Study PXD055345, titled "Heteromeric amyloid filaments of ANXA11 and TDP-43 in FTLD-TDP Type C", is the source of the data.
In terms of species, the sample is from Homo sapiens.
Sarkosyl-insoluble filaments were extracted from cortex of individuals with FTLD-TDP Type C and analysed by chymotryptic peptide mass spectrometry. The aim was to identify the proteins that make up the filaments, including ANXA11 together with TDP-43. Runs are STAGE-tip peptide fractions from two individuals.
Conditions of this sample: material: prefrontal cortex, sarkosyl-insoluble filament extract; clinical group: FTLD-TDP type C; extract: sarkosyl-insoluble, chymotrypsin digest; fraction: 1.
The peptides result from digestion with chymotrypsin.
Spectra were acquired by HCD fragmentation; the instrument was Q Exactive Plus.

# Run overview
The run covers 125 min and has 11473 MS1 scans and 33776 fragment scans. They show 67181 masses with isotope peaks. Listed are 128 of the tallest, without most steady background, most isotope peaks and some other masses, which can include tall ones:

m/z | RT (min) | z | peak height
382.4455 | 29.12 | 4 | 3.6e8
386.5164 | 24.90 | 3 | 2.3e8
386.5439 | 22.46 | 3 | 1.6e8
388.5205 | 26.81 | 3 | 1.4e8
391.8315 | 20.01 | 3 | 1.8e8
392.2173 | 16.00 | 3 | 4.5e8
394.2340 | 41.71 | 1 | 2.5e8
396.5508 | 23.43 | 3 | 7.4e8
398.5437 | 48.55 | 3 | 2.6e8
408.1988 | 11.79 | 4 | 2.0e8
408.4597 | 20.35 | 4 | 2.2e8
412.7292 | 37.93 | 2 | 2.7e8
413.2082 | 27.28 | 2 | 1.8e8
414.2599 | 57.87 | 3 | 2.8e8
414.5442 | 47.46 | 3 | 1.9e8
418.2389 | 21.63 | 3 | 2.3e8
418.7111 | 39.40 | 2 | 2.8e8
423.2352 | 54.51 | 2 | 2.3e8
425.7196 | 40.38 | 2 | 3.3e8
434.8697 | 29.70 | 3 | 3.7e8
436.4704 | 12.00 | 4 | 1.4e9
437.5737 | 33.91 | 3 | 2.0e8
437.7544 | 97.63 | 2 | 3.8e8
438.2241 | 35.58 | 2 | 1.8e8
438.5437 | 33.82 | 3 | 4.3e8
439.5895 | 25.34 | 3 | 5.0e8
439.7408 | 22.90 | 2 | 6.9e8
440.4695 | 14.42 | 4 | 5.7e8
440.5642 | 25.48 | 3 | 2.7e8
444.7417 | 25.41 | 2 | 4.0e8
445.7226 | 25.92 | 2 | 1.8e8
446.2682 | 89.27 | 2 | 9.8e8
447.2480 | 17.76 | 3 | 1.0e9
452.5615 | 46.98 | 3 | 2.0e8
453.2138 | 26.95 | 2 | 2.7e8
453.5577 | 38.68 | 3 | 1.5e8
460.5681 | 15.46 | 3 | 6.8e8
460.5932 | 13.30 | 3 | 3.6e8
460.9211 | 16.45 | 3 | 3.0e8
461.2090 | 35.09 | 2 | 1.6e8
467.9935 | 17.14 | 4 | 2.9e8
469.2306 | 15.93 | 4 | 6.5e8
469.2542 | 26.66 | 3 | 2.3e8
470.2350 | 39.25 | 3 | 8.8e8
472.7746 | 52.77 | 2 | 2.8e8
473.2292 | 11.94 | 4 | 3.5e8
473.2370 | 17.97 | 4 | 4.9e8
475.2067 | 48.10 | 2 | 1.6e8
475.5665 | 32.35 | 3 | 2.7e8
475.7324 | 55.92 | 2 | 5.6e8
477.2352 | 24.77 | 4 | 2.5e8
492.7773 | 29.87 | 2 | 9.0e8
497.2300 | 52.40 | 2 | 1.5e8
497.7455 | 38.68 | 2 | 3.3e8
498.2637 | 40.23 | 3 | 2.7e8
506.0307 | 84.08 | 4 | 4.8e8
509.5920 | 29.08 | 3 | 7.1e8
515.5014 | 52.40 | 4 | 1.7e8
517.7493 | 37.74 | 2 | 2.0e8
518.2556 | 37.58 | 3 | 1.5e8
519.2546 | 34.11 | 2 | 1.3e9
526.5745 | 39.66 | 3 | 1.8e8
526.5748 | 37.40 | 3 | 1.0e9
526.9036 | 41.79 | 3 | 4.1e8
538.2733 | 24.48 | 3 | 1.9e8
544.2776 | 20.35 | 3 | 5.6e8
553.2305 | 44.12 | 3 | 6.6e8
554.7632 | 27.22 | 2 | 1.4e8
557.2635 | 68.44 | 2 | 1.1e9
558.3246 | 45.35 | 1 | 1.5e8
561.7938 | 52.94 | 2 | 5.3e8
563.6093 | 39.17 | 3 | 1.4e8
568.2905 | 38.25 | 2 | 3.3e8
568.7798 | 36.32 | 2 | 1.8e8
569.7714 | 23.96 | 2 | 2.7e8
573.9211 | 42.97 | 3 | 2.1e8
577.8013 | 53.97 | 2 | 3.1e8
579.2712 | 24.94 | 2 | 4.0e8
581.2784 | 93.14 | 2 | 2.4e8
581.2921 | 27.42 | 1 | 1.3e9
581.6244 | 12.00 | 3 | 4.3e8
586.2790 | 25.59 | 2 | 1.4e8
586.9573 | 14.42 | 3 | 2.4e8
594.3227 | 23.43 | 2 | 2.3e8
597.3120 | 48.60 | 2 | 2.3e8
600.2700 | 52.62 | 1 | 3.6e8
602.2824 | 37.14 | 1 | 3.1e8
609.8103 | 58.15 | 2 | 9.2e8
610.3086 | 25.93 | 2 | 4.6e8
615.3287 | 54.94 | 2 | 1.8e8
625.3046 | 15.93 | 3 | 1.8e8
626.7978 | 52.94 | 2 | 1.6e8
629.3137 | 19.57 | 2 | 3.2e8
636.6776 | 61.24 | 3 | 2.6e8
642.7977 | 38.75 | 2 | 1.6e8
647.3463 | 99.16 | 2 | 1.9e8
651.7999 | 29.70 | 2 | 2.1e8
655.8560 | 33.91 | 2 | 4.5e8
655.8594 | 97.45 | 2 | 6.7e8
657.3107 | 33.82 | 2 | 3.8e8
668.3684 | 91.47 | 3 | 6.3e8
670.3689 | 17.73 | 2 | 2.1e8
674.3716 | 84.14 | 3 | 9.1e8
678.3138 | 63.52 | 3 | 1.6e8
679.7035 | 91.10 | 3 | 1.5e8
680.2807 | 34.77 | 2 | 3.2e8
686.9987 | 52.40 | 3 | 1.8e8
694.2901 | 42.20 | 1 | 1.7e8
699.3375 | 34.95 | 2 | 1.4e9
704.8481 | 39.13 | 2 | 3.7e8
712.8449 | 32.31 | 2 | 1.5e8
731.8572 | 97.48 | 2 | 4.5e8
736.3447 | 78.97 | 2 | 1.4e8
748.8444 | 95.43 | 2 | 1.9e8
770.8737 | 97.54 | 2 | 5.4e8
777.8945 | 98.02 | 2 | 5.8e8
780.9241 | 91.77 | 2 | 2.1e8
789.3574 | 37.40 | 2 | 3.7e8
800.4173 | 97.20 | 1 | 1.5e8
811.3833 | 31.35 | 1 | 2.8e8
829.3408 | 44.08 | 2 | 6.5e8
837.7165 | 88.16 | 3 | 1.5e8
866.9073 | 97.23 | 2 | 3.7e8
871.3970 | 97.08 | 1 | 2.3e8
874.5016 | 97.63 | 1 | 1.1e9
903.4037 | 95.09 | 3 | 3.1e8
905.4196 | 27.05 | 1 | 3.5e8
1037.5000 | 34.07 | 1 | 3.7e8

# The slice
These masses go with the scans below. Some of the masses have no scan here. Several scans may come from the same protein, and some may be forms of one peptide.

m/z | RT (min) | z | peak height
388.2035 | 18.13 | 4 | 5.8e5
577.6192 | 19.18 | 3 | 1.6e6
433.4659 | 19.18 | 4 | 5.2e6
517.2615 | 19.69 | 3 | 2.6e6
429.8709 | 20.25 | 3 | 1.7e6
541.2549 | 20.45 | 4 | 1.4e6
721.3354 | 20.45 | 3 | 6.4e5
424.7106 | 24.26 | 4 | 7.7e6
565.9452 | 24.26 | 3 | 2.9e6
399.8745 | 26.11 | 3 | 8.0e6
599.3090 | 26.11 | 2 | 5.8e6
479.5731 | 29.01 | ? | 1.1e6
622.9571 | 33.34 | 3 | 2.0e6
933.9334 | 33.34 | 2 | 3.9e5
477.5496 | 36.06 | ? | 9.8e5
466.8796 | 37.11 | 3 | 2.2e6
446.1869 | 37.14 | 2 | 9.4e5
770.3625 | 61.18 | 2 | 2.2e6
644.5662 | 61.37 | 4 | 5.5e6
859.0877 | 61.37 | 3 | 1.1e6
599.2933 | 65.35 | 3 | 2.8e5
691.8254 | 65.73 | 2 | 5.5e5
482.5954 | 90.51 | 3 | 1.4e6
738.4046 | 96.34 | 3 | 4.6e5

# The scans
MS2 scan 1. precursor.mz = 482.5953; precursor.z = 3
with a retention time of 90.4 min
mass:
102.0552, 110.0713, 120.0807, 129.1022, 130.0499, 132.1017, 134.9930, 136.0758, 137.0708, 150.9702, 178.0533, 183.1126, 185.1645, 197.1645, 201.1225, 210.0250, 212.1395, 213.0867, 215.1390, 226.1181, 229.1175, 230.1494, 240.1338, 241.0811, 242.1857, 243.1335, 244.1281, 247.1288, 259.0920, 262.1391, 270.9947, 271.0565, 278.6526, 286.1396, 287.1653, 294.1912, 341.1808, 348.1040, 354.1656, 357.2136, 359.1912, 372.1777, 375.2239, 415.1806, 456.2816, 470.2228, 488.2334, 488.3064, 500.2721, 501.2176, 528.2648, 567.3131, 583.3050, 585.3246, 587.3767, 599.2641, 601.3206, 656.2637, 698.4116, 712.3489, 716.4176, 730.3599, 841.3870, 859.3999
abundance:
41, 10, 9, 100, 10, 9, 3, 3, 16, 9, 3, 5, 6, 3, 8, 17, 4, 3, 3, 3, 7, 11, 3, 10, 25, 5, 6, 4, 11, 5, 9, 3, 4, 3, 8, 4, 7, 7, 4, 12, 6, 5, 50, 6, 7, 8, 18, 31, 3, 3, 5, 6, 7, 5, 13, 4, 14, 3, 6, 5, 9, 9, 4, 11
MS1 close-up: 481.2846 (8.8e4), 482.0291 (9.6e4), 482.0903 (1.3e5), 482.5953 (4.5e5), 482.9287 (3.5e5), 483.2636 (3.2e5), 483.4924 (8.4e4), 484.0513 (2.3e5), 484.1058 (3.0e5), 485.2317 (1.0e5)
Sequence: TKEELEEVIKDI
Match confidence: 0.99
Source protein: Proteasome subunit alpha type-5 (PSMA5, P28066)
Annotation: imm E at 102.06 | y1 at 132.10 | b2-H2O at 212.14 | y2-H2O at 229.12 | b2 at 230.15 | y2 at 247.13 | y5++ at 294.19 | b3-H2O at 341.18 | EEL-H2O internal at 354.17 | y3-H2O at 357.21 | b3 at 359.19 | EEL internal at 372.18 | y3 at 375.22 | VIKD internal at 456.28 | b4-H2O at 470.22 | b4 at 488.23 | y4 at 488.31 | KEEL internal at 500.27 | EELE internal at 501.22 | b5-H2O at 583.31 | y5 at 587.38 | b5 at 601.32 | y6-H2O at 698.41 | b6-H2O at 712.35 | y6 at 716.42 | b6 at 730.36 | b7-H2O at 841.39 | b7 at 859.40

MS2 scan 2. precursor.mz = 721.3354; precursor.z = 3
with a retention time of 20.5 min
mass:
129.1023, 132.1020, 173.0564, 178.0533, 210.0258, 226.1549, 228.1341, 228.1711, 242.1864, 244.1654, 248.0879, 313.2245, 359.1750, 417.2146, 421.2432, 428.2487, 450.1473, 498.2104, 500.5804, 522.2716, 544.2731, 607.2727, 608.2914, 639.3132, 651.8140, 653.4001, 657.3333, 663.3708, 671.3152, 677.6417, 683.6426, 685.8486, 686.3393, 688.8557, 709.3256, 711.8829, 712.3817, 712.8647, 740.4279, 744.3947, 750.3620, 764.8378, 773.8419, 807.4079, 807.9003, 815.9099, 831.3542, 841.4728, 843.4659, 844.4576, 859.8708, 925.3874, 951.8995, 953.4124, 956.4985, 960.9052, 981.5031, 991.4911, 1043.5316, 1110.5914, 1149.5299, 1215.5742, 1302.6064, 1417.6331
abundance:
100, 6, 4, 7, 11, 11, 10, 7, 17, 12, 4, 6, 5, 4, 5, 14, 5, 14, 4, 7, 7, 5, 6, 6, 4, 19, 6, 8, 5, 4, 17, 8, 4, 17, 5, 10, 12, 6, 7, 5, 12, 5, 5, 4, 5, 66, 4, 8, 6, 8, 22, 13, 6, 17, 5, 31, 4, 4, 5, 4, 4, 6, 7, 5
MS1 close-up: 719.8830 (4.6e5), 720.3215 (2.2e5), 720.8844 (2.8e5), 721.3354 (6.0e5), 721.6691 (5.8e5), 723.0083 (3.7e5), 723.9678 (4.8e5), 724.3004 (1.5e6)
Sequence: IKAMGDEDSGDSDTSPKPSPK
Match confidence: 0.99
Source protein: Disks large-associated protein 1 (DLGAP1, O14490)
Annotation: y1-H2O at 129.10 | y2-H2O at 226.15 | b2 at 242.19 | y2 at 244.17 | b3 at 313.22 | y8++ at 421.24 | y4 at 428.25 | y10++ at 522.27 | y12++ at 608.29 | y13++ at 651.81 | y6 at 653.40 | y20+++ at 683.64 | y14++ at 709.33 | y7 at 740.43 | y15-H2O++ at 764.84 | y15++ at 773.84 | y16++ at 831.35 | y8 at 841.47 | y17++ at 859.87 | y18++ at 925.39 | y19-H2O++ at 951.90 | y9 at 956.50 | y19++ at 960.91 | y10 at 1043.53 | y12 at 1215.57 | y13 at 1302.61 | y14 at 1417.63

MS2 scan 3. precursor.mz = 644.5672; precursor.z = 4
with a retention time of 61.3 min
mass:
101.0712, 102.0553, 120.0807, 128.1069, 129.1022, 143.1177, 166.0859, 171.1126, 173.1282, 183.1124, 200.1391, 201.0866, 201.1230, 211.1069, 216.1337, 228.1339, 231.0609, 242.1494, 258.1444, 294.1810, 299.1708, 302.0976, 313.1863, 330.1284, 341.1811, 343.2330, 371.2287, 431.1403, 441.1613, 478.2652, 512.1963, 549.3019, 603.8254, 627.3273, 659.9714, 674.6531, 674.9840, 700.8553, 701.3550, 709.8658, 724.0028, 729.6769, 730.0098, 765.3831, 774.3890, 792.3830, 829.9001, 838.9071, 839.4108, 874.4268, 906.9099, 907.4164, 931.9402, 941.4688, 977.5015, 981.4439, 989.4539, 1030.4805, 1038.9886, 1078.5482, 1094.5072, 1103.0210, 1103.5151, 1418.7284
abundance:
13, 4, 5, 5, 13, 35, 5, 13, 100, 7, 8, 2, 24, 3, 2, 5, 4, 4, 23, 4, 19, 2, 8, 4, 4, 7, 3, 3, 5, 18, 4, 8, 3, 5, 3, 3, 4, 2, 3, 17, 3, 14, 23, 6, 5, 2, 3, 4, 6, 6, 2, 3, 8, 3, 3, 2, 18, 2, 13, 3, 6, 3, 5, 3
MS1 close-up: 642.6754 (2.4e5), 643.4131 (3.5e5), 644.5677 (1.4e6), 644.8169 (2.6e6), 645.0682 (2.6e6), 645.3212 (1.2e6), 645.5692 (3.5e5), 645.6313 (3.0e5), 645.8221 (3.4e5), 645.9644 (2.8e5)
Sequence: SIGIQVDDAEEPDKTGENKAPSKF
Match confidence: 0.99
Source protein: Disks large-associated protein 1 (DLGAP1, O14490)
Annotation: imm Q at 101.07 | imm E at 102.06 | imm F at 120.08 | IG-CO internal at 143.12 | y1 at 166.09 | IG internal at 171.11 | a2 at 173.13 | b2-H2O at 183.11 | KA internal at 200.14 | AE internal at 201.09 | b2 at 201.12 | SK internal at 216.13 | QV internal at 228.13 | DD internal at 231.06 | IQ internal at 242.15 | b3 at 258.14 | y2 at 294.18 | GIQ internal at 299.17 | DDA internal at 302.10 | PSK internal at 313.19 | VDD internal at 330.13 | PDK internal at 341.18 | a4 at 343.23 | b4 at 371.23 | DDAE internal at 431.14 | y4 at 478.27 | y5 at 549.30 | y11++ at 603.83 | y18+++ at 659.97 | y13-H2O++ at 700.86 | y13-NH3++ at 701.36 | y13++ at 709.87 | y14-H2O++ at 765.38 | y14++ at 774.39 | y22+++ at 792.38 | y15-H2O++ at 829.90 | y15++ at 838.91 | y15++ M+1 at 839.41 | y16++ at 874.43 | y17++ at 931.94 | y9 at 977.50 | y18++ at 989.45 | y19-NH3++ at 1030.48 | y19++ at 1038.99 | y10 at 1078.55 | y20-NH3++ at 1094.51 | y20++ at 1103.02 | y20++ M+1 at 1103.52 | y13 at 1418.73

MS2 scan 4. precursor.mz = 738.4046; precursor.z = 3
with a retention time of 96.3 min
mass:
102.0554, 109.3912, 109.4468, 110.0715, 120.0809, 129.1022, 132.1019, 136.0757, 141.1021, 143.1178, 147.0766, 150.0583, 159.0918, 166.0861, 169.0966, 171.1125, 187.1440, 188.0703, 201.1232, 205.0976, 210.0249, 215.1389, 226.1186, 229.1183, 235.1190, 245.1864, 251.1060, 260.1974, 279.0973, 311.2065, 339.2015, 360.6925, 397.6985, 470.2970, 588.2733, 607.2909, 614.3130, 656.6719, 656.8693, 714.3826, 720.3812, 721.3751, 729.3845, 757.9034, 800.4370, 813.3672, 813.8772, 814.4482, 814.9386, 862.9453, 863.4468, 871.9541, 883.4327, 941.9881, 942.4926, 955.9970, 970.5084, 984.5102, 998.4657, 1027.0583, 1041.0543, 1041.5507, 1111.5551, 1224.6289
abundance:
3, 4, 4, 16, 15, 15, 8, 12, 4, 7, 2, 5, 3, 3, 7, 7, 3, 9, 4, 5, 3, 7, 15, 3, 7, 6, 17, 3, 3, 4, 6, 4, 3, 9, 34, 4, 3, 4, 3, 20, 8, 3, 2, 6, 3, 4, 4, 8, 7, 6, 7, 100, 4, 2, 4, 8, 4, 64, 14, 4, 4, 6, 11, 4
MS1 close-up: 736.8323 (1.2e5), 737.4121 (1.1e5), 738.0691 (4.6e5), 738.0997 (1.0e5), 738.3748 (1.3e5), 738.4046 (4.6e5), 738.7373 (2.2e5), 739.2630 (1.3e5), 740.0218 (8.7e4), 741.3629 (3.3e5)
Sequence: RAVSEVSINRSLDSLDPAGLL with an M+1 precursor
Match confidence: 0.90
Source protein: Disks large-associated protein 1 (DLGAP1, O14490)
Annotation: imm E at 102.06 | y1 at 132.10 | PA-CO internal at 141.10 | AV-CO internal at 143.12 | PA internal at 169.10 | AV internal at 171.11 | SI internal at 201.12 | PAG internal at 226.12 | EV internal at 229.12 | y2 at 245.19 | PAGL internal at 339.20 | y5 at 470.30 | b12++ at 656.87 | b13++ at 714.38 | b7 at 729.38 | b14++ at 757.90 | b15++ at 814.45 | b16-H2O++ at 862.95 | b16-NH3++ at 863.45 | b16++ at 871.95 | b18++ at 956.00 | b19++ at 984.51 | b20++ at 1041.05 | b20++ M+1 at 1041.55

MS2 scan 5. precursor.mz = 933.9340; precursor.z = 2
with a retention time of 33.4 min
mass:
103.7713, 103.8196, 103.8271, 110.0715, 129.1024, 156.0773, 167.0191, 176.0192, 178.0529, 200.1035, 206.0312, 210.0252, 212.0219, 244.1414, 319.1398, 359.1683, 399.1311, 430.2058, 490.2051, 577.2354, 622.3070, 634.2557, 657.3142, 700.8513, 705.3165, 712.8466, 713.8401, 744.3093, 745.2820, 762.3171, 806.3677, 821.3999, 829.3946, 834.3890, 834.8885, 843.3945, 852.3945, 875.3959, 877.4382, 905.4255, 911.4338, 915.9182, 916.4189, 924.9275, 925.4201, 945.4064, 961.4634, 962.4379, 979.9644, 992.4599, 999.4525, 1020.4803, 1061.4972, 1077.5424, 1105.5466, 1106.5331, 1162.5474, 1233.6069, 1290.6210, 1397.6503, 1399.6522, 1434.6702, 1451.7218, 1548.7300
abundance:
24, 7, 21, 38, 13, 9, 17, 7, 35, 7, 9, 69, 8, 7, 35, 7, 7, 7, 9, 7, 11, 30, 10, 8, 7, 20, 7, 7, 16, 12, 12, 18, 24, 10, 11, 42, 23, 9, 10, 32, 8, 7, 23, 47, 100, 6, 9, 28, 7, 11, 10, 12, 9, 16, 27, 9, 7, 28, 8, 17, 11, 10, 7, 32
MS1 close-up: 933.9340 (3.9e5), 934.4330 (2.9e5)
Sequence: SRDASTSTVSIQGSGNHY
Match confidence: 0.99
Source protein: Disks large-associated protein 1 (DLGAP1, O14490)
Annotation: imm H at 110.07 | b2 at 244.14 | y2 at 319.14 | b3 at 359.17 | b4 at 430.21 | y4 at 490.21 | y5 at 577.24 | y6 at 634.26 | b7 at 705.32 | y7-H2O at 744.31 | y7-NH3 at 745.28 | y7 at 762.32 | b8 at 806.37 | b17-H2O++ at 834.39 | b17-NH3++ at 834.89 | b17++ at 843.39 | y8 at 875.40 | a9 at 877.44 | b9 at 905.43 | prec-H2O++ at 924.93 | prec-NH3++ at 925.42 | y9-NH3 at 945.41 | y9 at 962.44 | b10 at 992.46 | y10 at 1061.50 | b11 at 1105.55 | y11 at 1162.55 | b12 at 1233.61 | b13 at 1290.62 | b15 at 1434.67 | b16 at 1548.73

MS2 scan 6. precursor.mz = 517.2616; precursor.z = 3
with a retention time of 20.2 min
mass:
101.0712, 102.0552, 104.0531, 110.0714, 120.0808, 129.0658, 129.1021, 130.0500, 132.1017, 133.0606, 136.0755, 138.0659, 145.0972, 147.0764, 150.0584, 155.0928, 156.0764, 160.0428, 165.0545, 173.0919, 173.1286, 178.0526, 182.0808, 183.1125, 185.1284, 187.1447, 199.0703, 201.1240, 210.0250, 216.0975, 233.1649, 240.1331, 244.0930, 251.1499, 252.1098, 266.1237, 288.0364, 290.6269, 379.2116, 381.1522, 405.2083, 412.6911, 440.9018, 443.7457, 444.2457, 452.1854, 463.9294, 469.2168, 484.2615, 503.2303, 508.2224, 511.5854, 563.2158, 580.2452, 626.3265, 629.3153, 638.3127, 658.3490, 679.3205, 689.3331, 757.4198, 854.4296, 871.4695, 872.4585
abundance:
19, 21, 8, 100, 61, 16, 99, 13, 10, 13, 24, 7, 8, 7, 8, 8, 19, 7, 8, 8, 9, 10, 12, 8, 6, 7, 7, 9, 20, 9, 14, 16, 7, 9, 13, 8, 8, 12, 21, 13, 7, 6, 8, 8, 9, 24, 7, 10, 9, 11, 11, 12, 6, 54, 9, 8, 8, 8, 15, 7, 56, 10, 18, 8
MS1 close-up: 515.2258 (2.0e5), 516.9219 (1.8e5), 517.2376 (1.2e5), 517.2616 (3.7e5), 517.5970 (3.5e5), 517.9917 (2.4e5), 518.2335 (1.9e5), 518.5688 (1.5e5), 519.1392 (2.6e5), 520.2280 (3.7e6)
Sequence: HNEAQVNPERKN(deam)L
Match confidence: 0.85
Alternative assignments: HNEAQVNPER(cit)KNL - 0.05
The fragments leave the site open.
Source protein: T-complex protein 1 subunit alpha (TCP1, P17987)
Annotation for the leading candidate: imm Q at 101.07 | imm E at 102.06 | imm H at 110.07 | y1 at 132.10 | b2 at 252.11 | b5++ at 290.63 | y6++ at 379.21 | b3 at 381.15 | b4 at 452.19 | prec-NH3+++ at 511.59 | b5-NH3 at 563.22 | b5 at 580.25 | PERKN(deam) internal at 626.33 | b6 at 679.32 | y6 at 757.42 | y7-NH3 at 854.43 | y7 at 871.47

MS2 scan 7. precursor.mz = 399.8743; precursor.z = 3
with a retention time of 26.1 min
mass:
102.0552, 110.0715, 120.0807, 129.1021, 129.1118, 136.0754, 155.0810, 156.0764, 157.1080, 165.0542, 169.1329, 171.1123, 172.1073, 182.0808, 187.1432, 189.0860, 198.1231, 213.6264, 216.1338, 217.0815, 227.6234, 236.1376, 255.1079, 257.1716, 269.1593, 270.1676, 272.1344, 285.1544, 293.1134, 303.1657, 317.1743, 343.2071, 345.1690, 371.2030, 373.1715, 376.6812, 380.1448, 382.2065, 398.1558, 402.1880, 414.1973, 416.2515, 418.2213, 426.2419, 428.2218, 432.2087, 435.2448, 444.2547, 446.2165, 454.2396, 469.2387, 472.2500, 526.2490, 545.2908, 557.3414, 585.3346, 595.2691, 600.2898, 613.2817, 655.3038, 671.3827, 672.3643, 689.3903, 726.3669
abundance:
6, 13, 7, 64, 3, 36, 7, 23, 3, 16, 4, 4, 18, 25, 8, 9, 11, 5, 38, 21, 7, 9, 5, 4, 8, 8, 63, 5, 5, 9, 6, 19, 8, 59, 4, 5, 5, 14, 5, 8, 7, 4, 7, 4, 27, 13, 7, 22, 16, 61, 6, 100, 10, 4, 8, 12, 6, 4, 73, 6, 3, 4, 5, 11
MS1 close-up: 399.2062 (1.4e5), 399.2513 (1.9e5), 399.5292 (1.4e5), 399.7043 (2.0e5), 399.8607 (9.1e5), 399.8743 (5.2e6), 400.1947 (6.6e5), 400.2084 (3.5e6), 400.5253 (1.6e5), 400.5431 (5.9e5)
Sequence: RDVTISKSEY
Match confidence: 0.99
Source protein: Phytanoyl-CoA dioxygenase, peroxisomal (PHYH, O14832)
Annotation: imm E at 102.06 | a1 at 129.11 | imm Y at 136.08 | y1 at 182.08 | SE-CO internal at 189.09 | SK-H2O internal at 198.12 | SK internal at 216.13 | SE internal at 217.08 | b4-H2O++ at 227.62 | b2-NH3 at 255.11 | b2 at 272.13 | SKS-H2O internal at 285.15 | y2-H2O at 293.11 | SKS internal at 303.17 | a3 at 343.21 | b3 at 371.20 | y3-H2O at 380.14 | y3 at 398.16 | ISKS internal at 416.25 | SKSE internal at 432.21 | b8-H2O++ at 435.24 | b8++ at 444.25 | b4-H2O at 454.24 | b4 at 472.25 | y4 at 526.25 | a5 at 557.34 | b5 at 585.33 | y5-H2O at 595.27 | y5 at 613.28 | b6 at 672.36 | y6 at 726.37

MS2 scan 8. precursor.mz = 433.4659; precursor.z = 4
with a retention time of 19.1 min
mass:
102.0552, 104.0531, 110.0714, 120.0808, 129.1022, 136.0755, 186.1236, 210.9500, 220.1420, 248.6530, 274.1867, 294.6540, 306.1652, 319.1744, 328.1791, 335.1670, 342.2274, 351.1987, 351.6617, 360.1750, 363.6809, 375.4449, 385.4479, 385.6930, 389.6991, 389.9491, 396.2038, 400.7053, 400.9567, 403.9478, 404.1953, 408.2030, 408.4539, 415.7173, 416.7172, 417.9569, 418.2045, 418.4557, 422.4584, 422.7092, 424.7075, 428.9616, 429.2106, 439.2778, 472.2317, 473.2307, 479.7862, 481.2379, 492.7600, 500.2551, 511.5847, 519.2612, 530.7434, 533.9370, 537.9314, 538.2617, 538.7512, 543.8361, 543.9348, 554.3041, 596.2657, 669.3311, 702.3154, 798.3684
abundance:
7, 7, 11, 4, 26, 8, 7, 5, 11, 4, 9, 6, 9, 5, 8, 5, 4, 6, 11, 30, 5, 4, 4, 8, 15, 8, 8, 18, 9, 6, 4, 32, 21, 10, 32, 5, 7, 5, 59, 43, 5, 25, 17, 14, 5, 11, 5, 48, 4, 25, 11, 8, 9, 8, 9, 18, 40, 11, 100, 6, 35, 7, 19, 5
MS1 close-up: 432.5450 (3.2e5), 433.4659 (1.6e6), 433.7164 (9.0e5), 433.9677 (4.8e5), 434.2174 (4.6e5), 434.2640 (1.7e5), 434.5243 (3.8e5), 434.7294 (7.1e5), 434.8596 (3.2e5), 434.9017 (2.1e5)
Sequence: TPRGKDDEIPC(cam)RRM
Match confidence: 0.99
Source protein: Disks large-associated protein 1 (DLGAP1, O14490)
Annotation: imm E at 102.06 | imm M at 104.05 | GK internal at 186.12 | b6-H2O++ at 319.17 | b6++ at 328.18 | y5-NH3++ at 351.66 | y5++ at 360.18 | b7++ at 385.69 | y6-NH3++ at 408.20 | y6++ at 416.72 | prec-H2O++++ at 428.96 | prec-NH3++++ at 429.21 | PRGK internal at 439.28 | y7-H2O++ at 472.23 | y7++ at 481.24 | y12+++ at 511.58 | y8++ at 538.75 | y13+++ at 543.93 | PRGKD internal at 554.30 | y9++ at 596.27 | PRGKDD internal at 669.33 | y5-NH3 at 702.32

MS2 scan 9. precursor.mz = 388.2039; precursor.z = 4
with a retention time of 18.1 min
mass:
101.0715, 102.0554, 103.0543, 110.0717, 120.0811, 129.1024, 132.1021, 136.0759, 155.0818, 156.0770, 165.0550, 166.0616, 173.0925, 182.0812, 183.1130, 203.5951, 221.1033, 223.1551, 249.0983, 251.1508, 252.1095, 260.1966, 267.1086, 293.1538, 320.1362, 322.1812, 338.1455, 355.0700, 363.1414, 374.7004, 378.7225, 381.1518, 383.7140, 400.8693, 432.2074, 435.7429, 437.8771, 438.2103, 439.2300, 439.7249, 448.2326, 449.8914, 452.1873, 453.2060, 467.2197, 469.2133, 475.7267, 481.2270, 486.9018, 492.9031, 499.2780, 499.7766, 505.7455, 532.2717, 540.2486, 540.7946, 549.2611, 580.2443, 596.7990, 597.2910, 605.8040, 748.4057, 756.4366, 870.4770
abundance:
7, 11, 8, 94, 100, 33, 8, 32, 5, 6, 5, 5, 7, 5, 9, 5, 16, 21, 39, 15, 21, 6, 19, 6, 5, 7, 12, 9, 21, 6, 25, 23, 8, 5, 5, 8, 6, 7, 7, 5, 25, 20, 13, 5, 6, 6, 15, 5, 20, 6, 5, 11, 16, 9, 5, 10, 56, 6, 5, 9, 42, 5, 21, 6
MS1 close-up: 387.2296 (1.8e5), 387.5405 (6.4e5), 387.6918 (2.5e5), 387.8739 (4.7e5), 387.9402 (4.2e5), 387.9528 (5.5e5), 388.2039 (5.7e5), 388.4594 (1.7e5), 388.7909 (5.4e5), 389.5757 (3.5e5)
Sequence: HNEAQVNPERKNL with an M+1 precursor
Match confidence: 0.99
Source protein: T-complex protein 1 subunit alpha (TCP1, P17987)
Annotation: imm Q at 101.07 | imm E at 102.06 | imm H at 110.07 | y1 at 132.10 | b2 at 252.11 | b3-H2O at 363.14 | y6++ at 378.72 | b3 at 381.15 | y7++ at 435.74 | QVNP internal at 439.23 | b4 at 452.19 | y9-NH3++ at 540.79 | b5 at 580.24 | y6 at 756.44 | y7 at 870.48

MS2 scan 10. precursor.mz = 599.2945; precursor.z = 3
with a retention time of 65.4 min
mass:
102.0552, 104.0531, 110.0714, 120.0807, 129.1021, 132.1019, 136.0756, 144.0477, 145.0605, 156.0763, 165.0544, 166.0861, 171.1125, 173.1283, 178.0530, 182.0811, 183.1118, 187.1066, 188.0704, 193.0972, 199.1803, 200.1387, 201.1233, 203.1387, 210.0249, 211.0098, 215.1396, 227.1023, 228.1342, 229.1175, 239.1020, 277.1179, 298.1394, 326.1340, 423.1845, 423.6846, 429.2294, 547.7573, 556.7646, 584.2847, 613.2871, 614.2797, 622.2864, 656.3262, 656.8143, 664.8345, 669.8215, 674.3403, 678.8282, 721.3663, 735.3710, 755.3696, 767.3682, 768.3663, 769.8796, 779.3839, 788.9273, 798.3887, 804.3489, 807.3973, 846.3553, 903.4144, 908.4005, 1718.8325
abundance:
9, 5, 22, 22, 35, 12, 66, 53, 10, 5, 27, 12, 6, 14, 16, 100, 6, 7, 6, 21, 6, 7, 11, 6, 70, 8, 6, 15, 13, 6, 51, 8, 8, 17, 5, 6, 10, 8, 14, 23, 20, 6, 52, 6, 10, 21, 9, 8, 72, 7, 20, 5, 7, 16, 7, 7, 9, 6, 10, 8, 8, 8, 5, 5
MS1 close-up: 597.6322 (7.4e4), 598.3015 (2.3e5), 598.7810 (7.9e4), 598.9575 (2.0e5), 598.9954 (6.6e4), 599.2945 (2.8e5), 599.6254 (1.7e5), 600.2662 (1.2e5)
Sequence: KAHGRSQMESMLISGY with an M+1 precursor
Match confidence: 0.90
Source protein: T-complex protein 1 subunit alpha (TCP1, P17987)
Annotation: imm E at 102.06 | imm M at 104.05 | imm H at 110.07 | imm Y at 136.08 | SG internal at 145.06 | IS-CO internal at 173.13 | y1 at 182.08 | b2-NH3 at 183.11 | b2 at 200.14 | IS internal at 201.12 | y2 at 239.10 | y3 at 326.13 | b10-H2O++ at 547.76 | b10++ at 556.76 | b11-H2O++ at 613.29 | b11++ at 622.29 | b12-H2O++ at 669.82 | b12++ at 678.83 | b13++ at 735.37 | b14-H2O++ at 769.88 | b15-H2O++ at 798.39 | b15++ at 807.40

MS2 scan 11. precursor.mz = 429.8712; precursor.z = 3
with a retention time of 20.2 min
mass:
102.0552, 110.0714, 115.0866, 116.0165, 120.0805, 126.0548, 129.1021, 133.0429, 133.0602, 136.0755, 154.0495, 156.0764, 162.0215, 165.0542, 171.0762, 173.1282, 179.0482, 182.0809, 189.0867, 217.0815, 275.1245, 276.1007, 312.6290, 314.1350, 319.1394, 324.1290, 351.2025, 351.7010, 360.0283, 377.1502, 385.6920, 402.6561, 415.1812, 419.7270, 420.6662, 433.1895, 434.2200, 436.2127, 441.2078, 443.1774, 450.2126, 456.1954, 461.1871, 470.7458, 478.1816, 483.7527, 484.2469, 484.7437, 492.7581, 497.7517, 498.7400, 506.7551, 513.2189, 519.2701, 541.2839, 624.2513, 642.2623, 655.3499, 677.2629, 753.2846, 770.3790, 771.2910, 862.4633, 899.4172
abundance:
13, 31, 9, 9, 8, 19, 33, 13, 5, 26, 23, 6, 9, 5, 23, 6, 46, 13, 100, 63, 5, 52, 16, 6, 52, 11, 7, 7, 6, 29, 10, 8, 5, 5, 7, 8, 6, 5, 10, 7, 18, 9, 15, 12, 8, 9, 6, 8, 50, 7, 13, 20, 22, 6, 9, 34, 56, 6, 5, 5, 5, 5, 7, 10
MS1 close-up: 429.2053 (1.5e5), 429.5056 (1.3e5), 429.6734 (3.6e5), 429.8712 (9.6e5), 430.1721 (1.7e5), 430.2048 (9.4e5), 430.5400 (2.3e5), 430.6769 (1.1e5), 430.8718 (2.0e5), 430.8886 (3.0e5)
Sequence: TPRGKDDEIPC(cam)
Match confidence: 0.99
Source protein: Disks large-associated protein 1 (DLGAP1, O14490)
Annotation: imm E at 102.06 | imm C(cam) at 133.04 | y1 at 179.05 | y2 at 276.10 | b7++ at 385.69 | b8-H2O++ at 441.21 | b8++ at 450.21 | b9-H2O++ at 497.75 | b9++ at 506.76 | b6 at 655.35 | b7 at 770.38 | b8 at 899.42

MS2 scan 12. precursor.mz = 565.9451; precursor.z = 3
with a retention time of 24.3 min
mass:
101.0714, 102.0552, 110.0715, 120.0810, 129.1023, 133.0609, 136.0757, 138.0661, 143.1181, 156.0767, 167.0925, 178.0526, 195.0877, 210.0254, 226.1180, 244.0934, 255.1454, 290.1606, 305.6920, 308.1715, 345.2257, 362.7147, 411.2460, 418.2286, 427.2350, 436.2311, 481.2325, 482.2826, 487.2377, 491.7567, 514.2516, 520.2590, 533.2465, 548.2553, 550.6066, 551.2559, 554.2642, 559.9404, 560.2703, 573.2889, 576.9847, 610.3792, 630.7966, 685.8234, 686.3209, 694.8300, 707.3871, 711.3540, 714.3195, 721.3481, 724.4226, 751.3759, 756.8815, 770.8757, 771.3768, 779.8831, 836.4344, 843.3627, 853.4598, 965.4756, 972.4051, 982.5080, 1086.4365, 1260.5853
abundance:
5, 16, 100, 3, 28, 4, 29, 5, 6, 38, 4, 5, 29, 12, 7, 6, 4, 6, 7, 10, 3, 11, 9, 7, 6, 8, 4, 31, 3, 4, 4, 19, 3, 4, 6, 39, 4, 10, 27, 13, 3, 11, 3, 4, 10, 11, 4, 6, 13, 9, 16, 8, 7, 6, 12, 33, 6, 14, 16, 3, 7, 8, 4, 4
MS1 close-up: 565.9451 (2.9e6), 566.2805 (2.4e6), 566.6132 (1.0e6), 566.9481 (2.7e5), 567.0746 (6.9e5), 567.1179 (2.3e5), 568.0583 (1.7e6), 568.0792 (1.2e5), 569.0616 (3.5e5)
Sequence: HGIQDYEENKARVH
Match confidence: 0.99
Source protein: Phytanoyl-CoA dioxygenase, peroxisomal (PHYH, O14832)
Annotation: imm Q at 101.07 | imm E at 102.06 | imm H at 110.07 | imm Y at 136.08 | y1-H2O at 138.07 | y1 at 156.08 | a2 at 167.09 | b2 at 195.09 | QD internal at 244.09 | y2 at 255.15 | b3-H2O at 290.16 | y5++ at 305.69 | b3 at 308.17 | y6++ at 362.71 | y3 at 411.25 | y7-H2O++ at 418.23 | y7++ at 427.24 | b4 at 436.23 | y4 at 482.28 | y8++ at 491.76 | y13+++ at 520.26 | b5-H2O at 533.25 | b5 at 551.26 | prec-H2O+++ at 559.94 | prec-NH3+++ at 560.27 | y9++ at 573.29 | y5 at 610.38 | y10++ at 630.80 | y11-H2O++ at 685.82 | y11-NH3++ at 686.32 | y11++ at 694.83 | y6-NH3 at 707.39 | b6 at 714.32 | b12++ at 721.35 | y6 at 724.42 | y12++ at 751.38 | b13++ at 770.88 | y13-NH3++ at 771.38 | y13++ at 779.88 | y7-NH3 at 836.43 | b7 at 843.36 | y7 at 853.46 | y8-NH3 at 965.48 | b8 at 972.41 | y8 at 982.51 | b9 at 1086.44 | y10 at 1260.59

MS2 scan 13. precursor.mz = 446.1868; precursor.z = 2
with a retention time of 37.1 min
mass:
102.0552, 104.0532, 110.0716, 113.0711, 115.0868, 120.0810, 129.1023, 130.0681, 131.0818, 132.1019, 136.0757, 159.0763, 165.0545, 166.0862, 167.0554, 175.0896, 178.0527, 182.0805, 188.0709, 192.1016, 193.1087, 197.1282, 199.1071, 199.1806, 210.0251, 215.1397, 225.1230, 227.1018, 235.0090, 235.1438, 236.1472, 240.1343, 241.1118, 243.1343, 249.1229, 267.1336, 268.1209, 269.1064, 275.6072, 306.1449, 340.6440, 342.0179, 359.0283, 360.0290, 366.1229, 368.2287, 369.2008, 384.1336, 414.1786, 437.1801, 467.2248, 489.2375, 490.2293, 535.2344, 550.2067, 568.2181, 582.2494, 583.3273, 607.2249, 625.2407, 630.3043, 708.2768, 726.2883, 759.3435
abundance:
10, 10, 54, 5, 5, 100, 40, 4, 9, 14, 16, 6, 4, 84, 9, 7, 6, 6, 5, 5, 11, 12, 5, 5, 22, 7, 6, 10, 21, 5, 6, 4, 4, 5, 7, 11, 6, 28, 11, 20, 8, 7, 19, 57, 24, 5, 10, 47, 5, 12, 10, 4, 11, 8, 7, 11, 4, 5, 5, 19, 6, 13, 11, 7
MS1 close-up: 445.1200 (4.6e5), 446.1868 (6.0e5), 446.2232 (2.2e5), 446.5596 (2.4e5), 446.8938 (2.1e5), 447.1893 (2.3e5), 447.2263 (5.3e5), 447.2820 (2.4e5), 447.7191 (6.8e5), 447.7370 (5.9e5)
Sequence: HMDPSGTF
Match confidence: 0.99
Source protein: Proteasome subunit alpha type-5 (PSMA5, P28066)
Annotation: imm M at 104.05 | imm H at 110.07 | imm F at 120.08 | GT-CO internal at 131.08 | GT internal at 159.08 | y1 at 166.09 | a2 at 241.11 | y2-H2O at 249.12 | y2 at 267.13 | b2 at 269.11 | b5-H2O++ at 275.61 | y3-H2O at 306.14 | b3-H2O at 366.12 | b3 at 384.13 | prec-H2O++ at 437.18 | y5-H2O at 490.23 | b5-H2O at 550.21 | b5 at 568.22 | b6-H2O at 607.22 | b6 at 625.24 | b7-H2O at 708.28 | b7 at 726.29

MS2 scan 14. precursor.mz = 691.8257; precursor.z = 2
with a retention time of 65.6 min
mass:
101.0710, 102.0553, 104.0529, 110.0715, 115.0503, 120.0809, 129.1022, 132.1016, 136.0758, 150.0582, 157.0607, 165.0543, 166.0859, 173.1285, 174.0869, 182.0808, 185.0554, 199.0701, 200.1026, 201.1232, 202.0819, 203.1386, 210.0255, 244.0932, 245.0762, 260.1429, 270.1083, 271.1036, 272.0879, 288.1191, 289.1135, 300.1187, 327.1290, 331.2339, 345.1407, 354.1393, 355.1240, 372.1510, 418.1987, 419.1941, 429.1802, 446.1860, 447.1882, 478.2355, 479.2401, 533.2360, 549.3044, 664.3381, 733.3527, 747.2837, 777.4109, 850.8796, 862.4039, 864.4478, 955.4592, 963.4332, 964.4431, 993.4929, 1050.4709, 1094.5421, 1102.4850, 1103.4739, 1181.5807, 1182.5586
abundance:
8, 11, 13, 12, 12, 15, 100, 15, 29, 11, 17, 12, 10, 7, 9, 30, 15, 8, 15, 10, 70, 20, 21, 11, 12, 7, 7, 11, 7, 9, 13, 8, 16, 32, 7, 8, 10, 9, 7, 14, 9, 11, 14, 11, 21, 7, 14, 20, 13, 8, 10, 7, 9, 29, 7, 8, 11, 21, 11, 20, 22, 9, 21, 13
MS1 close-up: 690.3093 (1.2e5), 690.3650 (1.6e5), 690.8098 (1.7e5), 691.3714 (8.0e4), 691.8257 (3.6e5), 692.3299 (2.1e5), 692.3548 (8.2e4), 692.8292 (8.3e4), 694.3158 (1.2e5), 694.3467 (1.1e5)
Sequence: SNSTESLDSMKAL
Match confidence: 0.99
Source protein: Disks large-associated protein 1 (DLGAP1, O14490)
Annotation: imm E at 102.06 | imm M at 104.05 | y1 at 132.10 | a2 at 174.09 | b2-NH3 at 185.06 | b2 at 202.08 | y2 at 203.14 | b3-H2O at 271.10 | b3-NH3 at 272.09 | b3 at 289.11 | y3 at 331.23 | b4-H2O at 372.15 | LDSM internal at 447.19 | y5 at 549.30 | y6 at 664.34 | y7 at 777.41 | y8 at 864.45 | y9 at 993.49 | y10 at 1094.54 | y11 at 1181.58

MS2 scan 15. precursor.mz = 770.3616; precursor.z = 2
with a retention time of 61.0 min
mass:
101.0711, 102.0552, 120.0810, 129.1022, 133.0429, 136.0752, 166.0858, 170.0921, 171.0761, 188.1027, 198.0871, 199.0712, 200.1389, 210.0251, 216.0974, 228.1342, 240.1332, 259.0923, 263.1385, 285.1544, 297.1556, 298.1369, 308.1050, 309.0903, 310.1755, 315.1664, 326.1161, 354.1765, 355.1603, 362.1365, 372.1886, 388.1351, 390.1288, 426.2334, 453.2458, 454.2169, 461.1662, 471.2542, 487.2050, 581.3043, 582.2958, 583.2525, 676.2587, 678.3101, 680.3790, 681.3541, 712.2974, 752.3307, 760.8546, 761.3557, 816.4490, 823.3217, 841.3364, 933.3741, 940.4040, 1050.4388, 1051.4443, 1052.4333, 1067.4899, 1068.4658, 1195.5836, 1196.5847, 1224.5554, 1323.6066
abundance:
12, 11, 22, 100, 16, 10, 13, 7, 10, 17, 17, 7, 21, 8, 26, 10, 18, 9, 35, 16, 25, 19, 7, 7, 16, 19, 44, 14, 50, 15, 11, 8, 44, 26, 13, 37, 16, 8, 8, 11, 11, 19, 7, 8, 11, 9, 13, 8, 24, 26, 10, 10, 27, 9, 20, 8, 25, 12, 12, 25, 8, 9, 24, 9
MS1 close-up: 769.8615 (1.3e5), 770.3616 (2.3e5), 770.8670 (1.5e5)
Sequence: QSVGVQVEEEKC(cam)F with an M+1 precursor
Match confidence: 0.99
Source protein: Disks large-associated protein 1 (DLGAP1, O14490)
Annotation: a1 at 101.07 | imm E at 102.06 | imm F at 120.08 | imm C(cam) at 133.04 | y1 at 166.09 | a2 at 188.10 | b2-H2O at 198.09 | b2-NH3 at 199.07 | VQ-CO internal at 200.14 | b2 at 216.10 | VQ internal at 228.13 | EE internal at 259.09 | GVQ internal at 285.15 | b3-H2O at 297.16 | b3-NH3 at 298.14 | y2-H2O at 308.11 | b3 at 315.17 | y2 at 326.12 | b4-H2O at 354.18 | b4-NH3 at 355.16 | b4 at 372.19 | EEE internal at 388.14 | b5-H2O at 453.25 | y3 at 454.22 | b5 at 471.25 | VEEE internal at 487.21 | b6-H2O at 581.30 | y4 at 583.25 | b12-H2O++ at 678.31 | b7-H2O at 680.38 | b7-NH3 at 681.35 | y5 at 712.30 | prec-H2O++ at 760.85 | prec-NH3++ at 761.36 | y6-H2O at 823.32 | y6 at 841.34 | y7 at 940.40 | y8-NH3 at 1051.44 | b10-H2O at 1067.49 | y8 at 1068.47 | b11-H2O at 1195.58 | b11-NH3 at 1196.58 | y10 at 1224.56 | y11 at 1323.61

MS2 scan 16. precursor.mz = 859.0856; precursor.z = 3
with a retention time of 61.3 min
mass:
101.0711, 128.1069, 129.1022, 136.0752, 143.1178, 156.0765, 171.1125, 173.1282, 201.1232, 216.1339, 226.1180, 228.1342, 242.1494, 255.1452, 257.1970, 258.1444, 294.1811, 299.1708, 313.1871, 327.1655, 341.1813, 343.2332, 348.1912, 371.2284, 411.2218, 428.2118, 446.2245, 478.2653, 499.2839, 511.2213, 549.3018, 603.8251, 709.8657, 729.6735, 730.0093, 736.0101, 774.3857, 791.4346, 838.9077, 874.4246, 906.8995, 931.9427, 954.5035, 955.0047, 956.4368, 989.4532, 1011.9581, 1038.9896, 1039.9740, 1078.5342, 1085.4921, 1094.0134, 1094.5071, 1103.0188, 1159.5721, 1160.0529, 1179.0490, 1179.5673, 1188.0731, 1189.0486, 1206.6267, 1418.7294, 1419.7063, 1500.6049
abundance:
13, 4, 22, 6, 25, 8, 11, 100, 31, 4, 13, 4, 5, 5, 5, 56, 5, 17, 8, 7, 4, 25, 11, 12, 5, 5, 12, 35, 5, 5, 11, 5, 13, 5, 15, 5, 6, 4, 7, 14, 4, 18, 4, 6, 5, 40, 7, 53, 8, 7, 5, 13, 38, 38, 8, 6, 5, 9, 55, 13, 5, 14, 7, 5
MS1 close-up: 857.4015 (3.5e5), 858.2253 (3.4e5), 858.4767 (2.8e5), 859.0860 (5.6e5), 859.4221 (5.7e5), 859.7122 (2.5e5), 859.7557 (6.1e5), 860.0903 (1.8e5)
Same neutral mass as scan 3, in a different charge state and at about the same time. Shared peaks include that scan's y13++, y14++, y15++, y16++, y17++, y18++, y19++ and y20++.
Sequence: SIGIQVDDAEEPDKTGENKAPSKF
Match confidence: 0.99
Source protein: Disks large-associated protein 1 (DLGAP1, O14490)
Annotation: imm Q at 101.07 | IG-CO internal at 143.12 | IG internal at 171.11 | a2 at 173.13 | b2 at 201.12 | SK internal at 216.13 | QV internal at 228.13 | IQ internal at 242.15 | b3 at 258.14 | y2 at 294.18 | GIQ internal at 299.17 | PSK internal at 313.19 | PDK internal at 341.18 | a4 at 343.23 | b4 at 371.23 | y4 at 478.27 | b5 at 499.28 | y5 at 549.30 | y11++ at 603.83 | y13++ at 709.87 | y14++ at 774.39 | y7 at 791.43 | y15++ at 838.91 | y16++ at 874.42 | y17++ at 931.94 | y18++ at 989.45 | y19++ at 1038.99 | y20-H2O++ at 1094.01 | y20-NH3++ at 1094.51 | y20++ at 1103.02 | y21++ at 1159.57 | y22-NH3++ at 1179.57 | y22++ at 1188.07 | y13 at 1418.73

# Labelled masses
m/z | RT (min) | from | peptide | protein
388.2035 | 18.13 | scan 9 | HNEAQVNPERKNL with an M+1 precursor | TCP1
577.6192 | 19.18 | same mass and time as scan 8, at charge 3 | TPRGKDDEIPC(cam)RRM | DLGAP1
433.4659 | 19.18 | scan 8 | TPRGKDDEIPC(cam)RRM | DLGAP1
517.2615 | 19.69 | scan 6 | HNEAQVNPERKN(deam)L (site uncertain) | TCP1
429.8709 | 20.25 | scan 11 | TPRGKDDEIPC(cam) | DLGAP1
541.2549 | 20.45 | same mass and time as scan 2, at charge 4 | IKAMGDEDSGDSDTSPKPSPK | DLGAP1
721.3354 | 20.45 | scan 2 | IKAMGDEDSGDSDTSPKPSPK | DLGAP1
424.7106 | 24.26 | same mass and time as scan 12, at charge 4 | HGIQDYEENKARVH | PHYH
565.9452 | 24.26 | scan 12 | HGIQDYEENKARVH | PHYH
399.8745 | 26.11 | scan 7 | RDVTISKSEY | PHYH
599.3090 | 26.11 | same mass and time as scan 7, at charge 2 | RDVTISKSEY | PHYH
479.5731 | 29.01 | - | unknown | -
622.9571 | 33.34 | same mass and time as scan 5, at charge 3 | SRDASTSTVSIQGSGNHY | DLGAP1
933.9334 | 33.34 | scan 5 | SRDASTSTVSIQGSGNHY | DLGAP1
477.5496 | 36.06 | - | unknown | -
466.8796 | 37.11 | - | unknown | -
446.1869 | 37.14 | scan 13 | HMDPSGTF | PSMA5
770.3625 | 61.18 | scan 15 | QSVGVQVEEEKC(cam)F with an M+1 precursor | DLGAP1
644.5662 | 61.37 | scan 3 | SIGIQVDDAEEPDKTGENKAPSKF | DLGAP1
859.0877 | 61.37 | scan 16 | SIGIQVDDAEEPDKTGENKAPSKF | DLGAP1
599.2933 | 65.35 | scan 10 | KAHGRSQMESMLISGY with an M+1 precursor | TCP1
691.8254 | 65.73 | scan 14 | SNSTESLDSMKAL | DLGAP1
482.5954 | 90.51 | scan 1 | TKEELEEVIKDI | PSMA5
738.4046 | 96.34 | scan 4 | RAVSEVSINRSLDSLDPAGLL with an M+1 precursor | DLGAP1

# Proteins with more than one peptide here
- Scans 1 and 13: 2 peptides of Proteasome subunit alpha type-5 (PSMA5, P28066). These scans cover residues 155-162 and 230-241 of its 241 residues.
- Scans 2, 3, 4, 5, 8, 11, 14, 15 and 16: 8 peptides of Disks large-associated protein 1 (DLGAP1, O14490). These scans cover residues 329-342, 348-368, 409-429, 587-599, 651-687 and 731-748 of its 977 residues.
- Scans 6, 9 and 10: 2 peptides of T-complex protein 1 subunit alpha (TCP1, P17987). These scans cover residues 199-214 and 471-483 of its 556 residues.
- Scans 7 and 12: 2 peptides of Phytanoyl-CoA dioxygenase, peroxisomal (PHYH, O14832). These scans cover residues 102-111 and 234-247 of its 338 residues.